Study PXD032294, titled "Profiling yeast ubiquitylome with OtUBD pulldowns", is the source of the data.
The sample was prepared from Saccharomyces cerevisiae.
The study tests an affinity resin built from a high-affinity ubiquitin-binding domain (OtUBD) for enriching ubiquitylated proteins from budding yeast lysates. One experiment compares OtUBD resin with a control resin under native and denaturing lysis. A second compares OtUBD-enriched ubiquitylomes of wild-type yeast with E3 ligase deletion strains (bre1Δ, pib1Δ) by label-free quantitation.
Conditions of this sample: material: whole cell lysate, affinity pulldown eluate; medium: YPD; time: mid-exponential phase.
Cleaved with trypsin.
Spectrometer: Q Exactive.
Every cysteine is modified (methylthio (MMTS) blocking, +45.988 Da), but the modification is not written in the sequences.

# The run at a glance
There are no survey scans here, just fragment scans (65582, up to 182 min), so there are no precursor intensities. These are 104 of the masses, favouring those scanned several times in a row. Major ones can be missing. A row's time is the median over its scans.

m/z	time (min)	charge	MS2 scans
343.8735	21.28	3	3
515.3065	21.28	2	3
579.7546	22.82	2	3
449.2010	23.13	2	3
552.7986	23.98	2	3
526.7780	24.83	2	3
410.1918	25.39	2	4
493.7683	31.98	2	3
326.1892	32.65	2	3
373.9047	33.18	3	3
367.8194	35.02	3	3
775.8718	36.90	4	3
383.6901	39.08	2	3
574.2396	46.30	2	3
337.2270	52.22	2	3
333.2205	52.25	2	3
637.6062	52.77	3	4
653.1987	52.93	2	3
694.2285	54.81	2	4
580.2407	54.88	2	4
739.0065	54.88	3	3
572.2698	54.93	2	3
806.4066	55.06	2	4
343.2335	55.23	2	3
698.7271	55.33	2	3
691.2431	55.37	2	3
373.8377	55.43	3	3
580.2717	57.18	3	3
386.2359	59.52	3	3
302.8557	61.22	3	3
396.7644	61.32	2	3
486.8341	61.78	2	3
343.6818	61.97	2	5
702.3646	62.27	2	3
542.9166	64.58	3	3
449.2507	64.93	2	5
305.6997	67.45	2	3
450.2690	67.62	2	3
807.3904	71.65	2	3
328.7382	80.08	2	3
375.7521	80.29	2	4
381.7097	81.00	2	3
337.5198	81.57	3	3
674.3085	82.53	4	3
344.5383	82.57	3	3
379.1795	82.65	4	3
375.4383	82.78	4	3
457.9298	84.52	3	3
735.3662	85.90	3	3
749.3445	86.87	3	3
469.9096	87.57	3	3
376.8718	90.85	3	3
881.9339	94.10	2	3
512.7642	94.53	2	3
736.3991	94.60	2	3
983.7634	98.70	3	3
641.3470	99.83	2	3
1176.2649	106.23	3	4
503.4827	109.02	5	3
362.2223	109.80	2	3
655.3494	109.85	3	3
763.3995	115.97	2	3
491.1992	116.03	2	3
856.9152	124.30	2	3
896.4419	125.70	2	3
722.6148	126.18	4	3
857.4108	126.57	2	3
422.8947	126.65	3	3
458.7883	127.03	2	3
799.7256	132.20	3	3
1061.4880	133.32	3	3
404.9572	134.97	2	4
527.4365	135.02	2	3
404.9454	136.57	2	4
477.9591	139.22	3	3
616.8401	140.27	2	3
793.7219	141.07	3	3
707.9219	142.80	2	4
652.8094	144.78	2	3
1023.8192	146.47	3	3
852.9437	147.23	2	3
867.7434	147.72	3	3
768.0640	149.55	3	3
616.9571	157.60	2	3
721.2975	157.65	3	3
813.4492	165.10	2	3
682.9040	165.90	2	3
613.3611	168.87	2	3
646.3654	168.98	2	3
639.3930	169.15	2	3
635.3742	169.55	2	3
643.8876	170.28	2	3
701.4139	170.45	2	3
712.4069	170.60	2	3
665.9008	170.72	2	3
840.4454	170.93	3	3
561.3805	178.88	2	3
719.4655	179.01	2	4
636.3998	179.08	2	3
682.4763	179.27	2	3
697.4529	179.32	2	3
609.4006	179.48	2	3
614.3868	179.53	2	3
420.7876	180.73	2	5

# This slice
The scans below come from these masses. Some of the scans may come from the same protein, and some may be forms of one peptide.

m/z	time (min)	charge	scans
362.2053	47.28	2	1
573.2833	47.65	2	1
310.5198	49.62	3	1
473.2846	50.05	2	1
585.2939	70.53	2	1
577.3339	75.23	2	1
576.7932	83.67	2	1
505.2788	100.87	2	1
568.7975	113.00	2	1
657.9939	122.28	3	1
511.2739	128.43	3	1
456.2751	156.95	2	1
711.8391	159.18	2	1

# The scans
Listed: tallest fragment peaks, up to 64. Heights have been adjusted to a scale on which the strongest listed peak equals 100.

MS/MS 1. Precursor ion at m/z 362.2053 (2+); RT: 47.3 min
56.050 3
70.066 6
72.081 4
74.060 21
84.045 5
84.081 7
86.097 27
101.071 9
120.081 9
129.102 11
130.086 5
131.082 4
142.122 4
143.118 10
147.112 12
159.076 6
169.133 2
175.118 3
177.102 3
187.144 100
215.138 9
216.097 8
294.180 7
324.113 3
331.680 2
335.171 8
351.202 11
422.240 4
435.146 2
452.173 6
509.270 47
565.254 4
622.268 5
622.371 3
Assigned peaks: {"y1 +K": 147.11, "y2 +F": 294.18, "y3 +G": 351.20, "y4 +A": 422.24, "y5 +S": 509.27, "b2 +TI": 215.14, "y1-H2O": 129.10, "y1-NH3": 130.09, "a1": 74.06, "a2": 187.14, "int(SA-CO)": 131.08, "int(SA)": 159.08, "int(SAG)": 216.10, "imm(K-NH3)": 84.08, "imm(L/I)": 86.10, "imm(F)": 120.08}
Putative peptide: TISAGFK
Certainty: 99%
From: Dimethyladenosine transferase (DIM1, P41819)

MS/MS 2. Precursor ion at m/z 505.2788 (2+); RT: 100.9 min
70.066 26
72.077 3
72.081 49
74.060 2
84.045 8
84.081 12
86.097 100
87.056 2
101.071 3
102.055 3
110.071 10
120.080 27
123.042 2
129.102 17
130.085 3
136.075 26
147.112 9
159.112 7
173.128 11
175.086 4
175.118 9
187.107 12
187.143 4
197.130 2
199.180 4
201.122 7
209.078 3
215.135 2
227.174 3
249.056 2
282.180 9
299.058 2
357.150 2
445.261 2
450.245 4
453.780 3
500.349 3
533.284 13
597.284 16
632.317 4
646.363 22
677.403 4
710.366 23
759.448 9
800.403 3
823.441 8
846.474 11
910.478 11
Assigned peaks: {"y1 +R": 175.12, "y3 +FQ": 450.25, "y4 +M(+15.99)": 597.28, "y5 +L": 710.37, "y6 +I": 823.44, "y7 +S": 910.48, "b2 +VS": 187.11, "y4-CH4SO": 533.28, "y5-CH4SO": 646.36, "y6-CH4SO": 759.45, "y7-CH4SO": 846.47, "b3-H2O": 282.18, "a2": 159.11, "int(SI-CO)": 173.13, "int(IL-CO)": 199.18, "int(SI)": 201.12, "int(IL)": 227.17, "imm(V)": 72.08, "imm(Q-NH3)": 84.05, "imm(L/I)": 86.10, "imm(Q)": 101.07, "imm(F)": 120.08}
Putative peptide: VSILM(+15.99)FQR
Certainty: 99%
From: Dimethyladenosine transferase (DIM1, P41819)

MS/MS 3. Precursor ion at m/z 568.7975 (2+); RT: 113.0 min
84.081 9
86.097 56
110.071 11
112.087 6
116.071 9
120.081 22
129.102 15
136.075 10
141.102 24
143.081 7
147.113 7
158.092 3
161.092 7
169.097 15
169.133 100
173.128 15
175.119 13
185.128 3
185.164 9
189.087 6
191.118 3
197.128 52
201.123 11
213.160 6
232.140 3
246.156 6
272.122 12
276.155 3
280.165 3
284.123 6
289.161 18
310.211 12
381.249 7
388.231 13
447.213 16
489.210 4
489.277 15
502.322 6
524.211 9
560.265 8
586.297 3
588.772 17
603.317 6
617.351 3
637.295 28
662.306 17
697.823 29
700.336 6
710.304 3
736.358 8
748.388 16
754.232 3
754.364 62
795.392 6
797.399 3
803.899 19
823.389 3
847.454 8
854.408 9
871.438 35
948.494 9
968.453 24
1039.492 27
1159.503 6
Assigned peaks: {"y1 +K": 147.11, "y2 +E": 276.16, "y4 +IL": 502.32, "y5 +D": 617.35, "y6 +M": 748.39, "y7 +V": 847.45, "y8 +T": 948.49, "b2 +ST": 189.09, "y1-H2O": 129.10, "b3-H2O": 272.12, "a2": 161.09, "imm(K-NH3)": 84.08, "imm(L/I)": 86.10}
Putative peptide: STTVMDILEK
Certainty: 90%
From: Dimethyladenosine transferase (DIM1, P41819)

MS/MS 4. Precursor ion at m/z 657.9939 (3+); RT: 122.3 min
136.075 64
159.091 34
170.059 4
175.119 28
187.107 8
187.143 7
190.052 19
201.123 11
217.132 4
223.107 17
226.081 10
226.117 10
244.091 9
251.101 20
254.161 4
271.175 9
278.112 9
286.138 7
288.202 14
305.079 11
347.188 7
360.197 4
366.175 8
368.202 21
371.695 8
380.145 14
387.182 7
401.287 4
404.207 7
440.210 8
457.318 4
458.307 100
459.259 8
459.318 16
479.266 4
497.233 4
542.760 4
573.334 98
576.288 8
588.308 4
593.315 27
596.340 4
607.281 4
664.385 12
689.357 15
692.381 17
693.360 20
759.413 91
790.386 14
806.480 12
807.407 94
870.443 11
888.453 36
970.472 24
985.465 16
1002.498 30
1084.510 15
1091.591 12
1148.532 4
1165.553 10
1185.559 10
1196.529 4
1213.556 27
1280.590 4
Assigned peaks: {"y1 +R": 175.12, "y2 +L": 288.20, "y3 +L": 401.29, "y4 +G": 458.31, "y5 +D": 573.33, "y6 +W": 759.41, "y7 +E": 888.45, "y8 +N": 1002.50, "y9 +Y": 1165.55, "y10 +D": 1280.59, "b3 +NPR": 368.20, "b5 +PQ": 593.32, "b6 +V": 692.38, "b7 +D": 807.41, "b7^2+": 404.21, "b8 +Y": 970.47, "b9 +N": 1084.51, "b9^2+": 542.76, "b10 +E": 1213.56, "b10^2+": 607.28, "y2-NH3": 271.18, "y6-NH3^2+": 371.70, "y7-H2O": 870.44, "y8-NH3": 985.47, "y9-NH3": 1148.53, "b5-NH3": 576.29, "b7-NH3": 790.39, "b10-NH3": 1196.53, "a6": 664.39, "a10": 1185.56, "int(NE-H2O)": 226.08, "int(PQ)": 226.12, "int(NE)": 244.09, "int(PR)": 254.16, "int(YN)": 278.11, "int(DGL)": 286.14, "int(PQVD)": 440.21, "imm(Y)": 136.08, "imm(W)": 159.09}
Putative peptide: NPRPQVDYNEWDGLLR
Certainty: 99%
From: Dimethyladenosine transferase (DIM1, P41819)

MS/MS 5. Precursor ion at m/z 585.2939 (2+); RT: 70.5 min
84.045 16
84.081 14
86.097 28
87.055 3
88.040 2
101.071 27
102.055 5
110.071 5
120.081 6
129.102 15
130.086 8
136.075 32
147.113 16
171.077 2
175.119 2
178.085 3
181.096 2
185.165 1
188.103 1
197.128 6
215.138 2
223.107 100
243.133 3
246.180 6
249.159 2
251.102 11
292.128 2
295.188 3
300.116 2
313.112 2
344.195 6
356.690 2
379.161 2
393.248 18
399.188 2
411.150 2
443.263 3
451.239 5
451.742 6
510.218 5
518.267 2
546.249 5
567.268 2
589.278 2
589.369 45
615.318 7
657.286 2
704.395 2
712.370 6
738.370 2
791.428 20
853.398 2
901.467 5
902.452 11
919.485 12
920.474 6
Assigned peaks: {"y1 +K": 147.11, "y2 +V": 246.18, "y3 +F": 393.25, "y5 +PV": 589.37, "y5^2+": 295.19, "y6 +D": 704.40, "y7 +S": 791.43, "y8 +Q": 919.49, "b2 +SY": 251.10, "b3 +Q": 379.16, "y1-H2O": 129.10, "y1-NH3": 130.09, "y8-H2O": 901.47, "y8-NH3": 902.45, "y8-H2O^2+": 451.24, "a2": 223.11, "int(PV)": 197.13, "int(YQ)": 292.13, "int(SDP)": 300.12, "int(PVF)": 344.20, "int(SDPV)": 399.19, "int(PVFV)": 443.26, "imm(Q-NH3)": 84.05, "imm(K-NH3)": 84.08, "imm(D)": 88.04, "imm(Q)": 101.07, "imm(F)": 120.08, "imm(Y)": 136.08, "y8-H2O^2+ isotope": 451.74}
Putative peptide: SYQSDPVFVK
Certainty: 99%
From: Uncharacterized hydrolase YNR064C (YNR064C, P53750)

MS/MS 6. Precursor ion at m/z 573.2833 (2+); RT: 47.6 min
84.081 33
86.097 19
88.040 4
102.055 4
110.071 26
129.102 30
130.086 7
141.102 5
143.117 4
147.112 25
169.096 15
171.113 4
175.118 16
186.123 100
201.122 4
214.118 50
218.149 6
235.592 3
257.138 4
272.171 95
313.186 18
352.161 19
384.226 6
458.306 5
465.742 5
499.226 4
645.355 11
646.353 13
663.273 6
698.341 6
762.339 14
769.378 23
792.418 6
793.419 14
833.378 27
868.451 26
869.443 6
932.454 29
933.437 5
Assigned peaks: {"y1 +R": 175.12, "y2 +P": 272.17, "y5 +EM(+15.99)D": 663.27, "y6 +V": 762.34, "y7 +A": 833.38, "y8 +V": 932.45, "b2 +NV": 214.12, "b3 +V": 313.19, "b4 +A": 384.23, "y6-CH4SO": 698.34, "y7-CH4SO": 769.38, "y8-CH4SO": 868.45, "a2": 186.12, "int(VA-CO)": 143.12, "int(VA)": 171.11, "imm(D)": 88.04, "imm(E)": 102.06}
Putative peptide: NVVAVEM(+15.99)DPR
Certainty: 99%
From: Dimethyladenosine transferase (DIM1, P41819)

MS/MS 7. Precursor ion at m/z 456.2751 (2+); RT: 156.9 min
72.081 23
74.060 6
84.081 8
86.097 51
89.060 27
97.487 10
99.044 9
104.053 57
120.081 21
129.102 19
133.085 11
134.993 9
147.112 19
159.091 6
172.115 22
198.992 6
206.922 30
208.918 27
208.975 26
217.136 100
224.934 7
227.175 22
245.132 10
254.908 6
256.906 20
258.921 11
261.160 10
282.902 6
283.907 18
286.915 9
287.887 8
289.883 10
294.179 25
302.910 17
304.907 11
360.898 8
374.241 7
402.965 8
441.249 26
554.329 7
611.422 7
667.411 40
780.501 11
Assigned peaks: {"y1 +K": 147.11, "y2 +F": 294.18, "y3 +F": 441.25, "y4 +L": 554.33, "y5 +L": 667.41, "y6 +L": 780.50, "b2 +ML": 245.13, "y1-H2O": 129.10, "a2": 217.14, "int(LL)": 227.18, "int(LF)": 261.16, "int(LLF)": 374.24, "imm(K-NH3)": 84.08, "imm(L/I)": 86.10, "imm(M)": 104.05, "imm(F)": 120.08}
Putative peptide: MLLLFFK
Certainty: 99%
From: Defective in cullin neddylation protein 1 (DCN1, Q12395)

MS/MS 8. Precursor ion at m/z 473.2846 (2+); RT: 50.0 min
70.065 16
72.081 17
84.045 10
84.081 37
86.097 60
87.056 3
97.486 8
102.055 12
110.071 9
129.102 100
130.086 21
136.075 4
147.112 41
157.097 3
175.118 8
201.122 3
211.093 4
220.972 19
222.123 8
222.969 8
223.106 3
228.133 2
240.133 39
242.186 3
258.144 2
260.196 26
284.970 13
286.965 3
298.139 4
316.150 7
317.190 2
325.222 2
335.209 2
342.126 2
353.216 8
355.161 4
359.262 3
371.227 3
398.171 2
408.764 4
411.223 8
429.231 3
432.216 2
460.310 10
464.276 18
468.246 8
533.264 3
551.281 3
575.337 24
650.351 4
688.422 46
Assigned peaks: {"y1 +K": 147.11, "y2 +L": 260.20, "y3 +V": 359.26, "y4 +T": 460.31, "y5 +D": 575.34, "y6 +I": 688.42, "y7^2+ +K": 408.76, "b2 +EK": 258.14, "b3 +I": 371.23, "y1-H2O": 129.10, "y1-NH3": 130.09, "y2-H2O": 242.19, "b2-H2O": 240.13, "b3-H2O": 353.22, "b4-H2O": 468.25, "a1": 102.06, "p-H2O^2+": 464.28, "int(TV)": 201.12, "int(DTV-H2O)": 298.14, "int(DTV)": 316.15, "int(IDTV)": 429.23, "imm(V)": 72.08, "imm(E-H2O)": 84.05, "imm(K-NH3)": 84.08, "imm(L/I)": 86.10}
Putative peptide: EKIDTVLK
Certainty: 99%
From: Dimethyladenosine transferase (DIM1, P41819)

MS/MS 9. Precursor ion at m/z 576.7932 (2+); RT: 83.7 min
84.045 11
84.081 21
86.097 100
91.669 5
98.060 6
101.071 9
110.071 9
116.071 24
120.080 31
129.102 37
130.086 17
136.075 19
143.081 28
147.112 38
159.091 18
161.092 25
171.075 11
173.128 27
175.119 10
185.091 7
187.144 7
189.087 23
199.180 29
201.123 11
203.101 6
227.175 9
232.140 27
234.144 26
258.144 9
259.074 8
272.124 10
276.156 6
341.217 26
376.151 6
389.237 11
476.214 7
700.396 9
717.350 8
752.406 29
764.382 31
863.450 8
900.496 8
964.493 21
Against scan 3, the neutral mass is about 15.99 Da heavier. Shared peaks include scan 3's b2, y1 and y2. Moved by the same mass: scan 3's y6 to 764.38, y7 to 863.45, y8 to 964.49.
Assigned peaks: {"y1 +K": 147.11, "y2 +E": 276.16, "y3 +L": 389.24, "y6 +M(+15.99)DI": 764.38, "y7 +V": 863.45, "y8 +T": 964.49, "b2 +ST": 189.09, "y1-H2O": 129.10, "y1-NH3": 130.09, "y2-H2O": 258.14, "y8-CH4SO": 900.50, "b2-H2O": 171.08, "b3-H2O": 272.12, "a2": 161.09, "int(M(+15.99)DI)": 376.15, "imm(E-H2O)": 84.05, "imm(K-NH3)": 84.08, "imm(L/I)": 86.10}
Putative peptide: STTVM(+15.99)DILEK
Certainty: 99%
From: Dimethyladenosine transferase (DIM1, P41819)

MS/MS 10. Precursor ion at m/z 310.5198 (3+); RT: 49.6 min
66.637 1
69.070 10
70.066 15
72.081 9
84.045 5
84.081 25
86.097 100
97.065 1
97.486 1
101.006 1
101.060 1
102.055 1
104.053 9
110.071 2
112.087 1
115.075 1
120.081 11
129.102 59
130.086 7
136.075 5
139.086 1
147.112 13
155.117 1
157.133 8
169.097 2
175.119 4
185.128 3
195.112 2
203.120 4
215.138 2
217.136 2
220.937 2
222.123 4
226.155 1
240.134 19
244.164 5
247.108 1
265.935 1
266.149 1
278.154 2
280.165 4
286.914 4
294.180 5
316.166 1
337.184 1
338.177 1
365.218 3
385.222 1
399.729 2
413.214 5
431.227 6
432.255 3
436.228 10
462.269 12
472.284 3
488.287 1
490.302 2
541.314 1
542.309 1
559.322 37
Assigned peaks: {"y1 +K": 147.11, "y2 +F": 294.18, "y3 +A": 365.22, "y4 +P": 462.27, "y5 +P": 559.32, "y5^2+": 280.17, "y1-H2O": 129.10, "y1-NH3": 130.09, "y7-H2O^2+": 399.73, "a2": 215.14, "int(PA)": 169.10, "int(PP)": 195.11, "int(KP)": 226.16, "int(PPA)": 266.15, "int(PAF)": 316.17, "int(PPAF)": 413.21, "imm(P)": 70.07, "imm(E-H2O)": 84.05, "imm(K-NH3)": 84.08, "imm(L/I)": 86.10, "imm(E)": 102.06, "imm(F)": 120.08}
Putative peptide: IEKPPAFK
Certainty: 90%
Close rivals: KELAPPFK, probability 5%
The evidence is split between these peptides.

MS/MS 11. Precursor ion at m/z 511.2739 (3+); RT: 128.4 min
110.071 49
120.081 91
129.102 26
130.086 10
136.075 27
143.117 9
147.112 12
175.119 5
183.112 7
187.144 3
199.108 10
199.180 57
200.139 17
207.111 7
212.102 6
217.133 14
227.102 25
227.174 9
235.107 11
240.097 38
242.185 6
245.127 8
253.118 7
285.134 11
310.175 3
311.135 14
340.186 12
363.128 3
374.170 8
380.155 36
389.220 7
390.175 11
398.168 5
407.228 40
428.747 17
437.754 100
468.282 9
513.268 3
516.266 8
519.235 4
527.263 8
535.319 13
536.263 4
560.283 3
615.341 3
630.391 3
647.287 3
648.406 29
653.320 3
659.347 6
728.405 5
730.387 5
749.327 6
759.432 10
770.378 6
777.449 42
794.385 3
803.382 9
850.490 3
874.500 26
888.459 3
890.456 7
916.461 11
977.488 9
Assigned peaks: {"y2 +FS": 253.12, "y3 +H": 390.18, "y5 +GI": 560.28, "y6 +V": 659.35, "y9^2+ +FHQ": 536.26, "y11^2+ +YA": 653.32, "b2 +LL": 227.17, "y2-H2O": 235.11, "y7-NH3": 770.38, "y9-H2O^2+": 527.26, "a2": 199.18, "int(YAFH)": 519.24, "imm(H)": 110.07, "imm(F)": 120.08, "imm(Y)": 136.08}
Putative peptide: LLYAFHQVGIHFS
Certainty: 99%
From: Dimethyladenosine transferase (DIM1, P41819)

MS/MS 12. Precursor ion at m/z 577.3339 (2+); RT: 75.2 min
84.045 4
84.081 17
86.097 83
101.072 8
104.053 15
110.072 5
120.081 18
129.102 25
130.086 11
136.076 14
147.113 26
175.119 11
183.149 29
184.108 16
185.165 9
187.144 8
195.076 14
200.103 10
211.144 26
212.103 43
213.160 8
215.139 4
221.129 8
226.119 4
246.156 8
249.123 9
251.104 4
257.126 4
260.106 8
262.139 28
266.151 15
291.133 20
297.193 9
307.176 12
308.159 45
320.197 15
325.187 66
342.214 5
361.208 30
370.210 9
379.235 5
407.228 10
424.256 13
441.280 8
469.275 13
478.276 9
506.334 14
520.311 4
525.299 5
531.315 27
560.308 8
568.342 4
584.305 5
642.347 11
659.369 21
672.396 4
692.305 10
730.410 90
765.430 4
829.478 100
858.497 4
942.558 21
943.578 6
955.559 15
Assigned peaks: {"y1 +K": 147.11, "y2 +D": 262.14, "y3 +V": 361.21, "y5 +GI": 531.32, "y6 +Q": 659.37, "y7 +A": 730.41, "y8 +V": 829.48, "y9 +L": 942.56, "y10^2+ +P": 520.31, "b2 +NP": 212.10, "b3 +L": 325.19, "b4 +V": 424.26, "y1-H2O": 129.10, "y1-NH3": 130.09, "y6-NH3": 642.35, "b2-NH3": 195.08, "b3-H2O": 307.18, "b3-NH3": 308.16, "b4-NH3": 407.23, "a2": 184.11, "a3": 297.19, "int(PL-CO)": 183.15, "int(LV-CO)": 185.17, "int(AQ)": 200.10, "int(PL)": 211.14, "int(LV)": 213.16, "int(AQG)": 257.13, "int(AQGI)": 370.21, "imm(Q-NH3)": 84.05, "imm(K-NH3)": 84.08, "imm(L/I)": 86.10, "imm(Q)": 101.07}
Putative peptide: NPLVAQGIVDK
Certainty: 99%
From: Dimethyladenosine transferase (DIM1, P41819)

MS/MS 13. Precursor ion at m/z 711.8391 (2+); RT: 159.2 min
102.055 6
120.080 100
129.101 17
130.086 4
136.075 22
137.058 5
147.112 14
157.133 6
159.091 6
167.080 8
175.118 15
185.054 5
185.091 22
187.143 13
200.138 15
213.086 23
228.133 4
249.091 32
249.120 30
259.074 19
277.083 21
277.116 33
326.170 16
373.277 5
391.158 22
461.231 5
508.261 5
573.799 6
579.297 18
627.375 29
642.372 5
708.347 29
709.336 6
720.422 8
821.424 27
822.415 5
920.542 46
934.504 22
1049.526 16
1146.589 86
Assigned peaks: {"y1 +R": 175.12, "y3 +WF": 508.26, "y4 +A": 579.30, "y5 +E": 708.35, "y6 +L": 821.42, "y7 +L": 934.50, "y8 +D": 1049.53, "y9 +P": 1146.59, "y9^2+": 573.80, "b2 +M(+15.99)E": 277.08, "b2-CH4SO": 213.09, "b2-H2O": 259.07, "a2": 249.09, "int(PDL)": 326.17, "imm(E)": 102.06, "imm(F)": 120.08, "imm(W)": 159.09}
Putative peptide: M(+15.99)EPDLLEAWFR
Certainty: 99%
From: Defective in cullin neddylation protein 1 (DCN1, Q12395)
Probably co-isolated: FENISLAEFILK [z=2] - y1 147.11, b2 277.12, y3 373.28, b3 391.16, y6 720.42, y8 920.54

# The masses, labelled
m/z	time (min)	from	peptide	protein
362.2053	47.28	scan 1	TISAGFK	DIM1
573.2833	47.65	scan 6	NVVAVEM(+15.99)DPR	DIM1
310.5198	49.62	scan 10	IEKPPAFK	-
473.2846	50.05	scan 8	EKIDTVLK	DIM1
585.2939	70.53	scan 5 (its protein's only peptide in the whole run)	SYQSDPVFVK	YNR064C (rests on one peptide)
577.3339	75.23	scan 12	NPLVAQGIVDK	DIM1
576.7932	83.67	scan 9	STTVM(+15.99)DILEK	DIM1
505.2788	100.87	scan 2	VSILM(+15.99)FQR	DIM1
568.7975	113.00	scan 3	STTVMDILEK	DIM1
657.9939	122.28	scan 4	NPRPQVDYNEWDGLLR	DIM1
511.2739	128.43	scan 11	LLYAFHQVGIHFS	DIM1
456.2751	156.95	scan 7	MLLLFFK	DCN1
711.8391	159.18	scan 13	M(+15.99)EPDLLEAWFR	DCN1

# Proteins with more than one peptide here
- Scans 1, 2, 3, 4, 6, 8, 9, 11 and 12: 8 peptides of Dimethyladenosine transferase (DIM1, P41819). These scans cover residues 41-51, 80-89, 150-157, 213-228, 237-253, 279-286 and 306-318 of its 318 residues.
- Scans 7 and 13: 2 peptides of Defective in cullin neddylation protein 1 (DCN1, Q12395). These scans cover residues 203-213 and 230-236 of its 269 residues.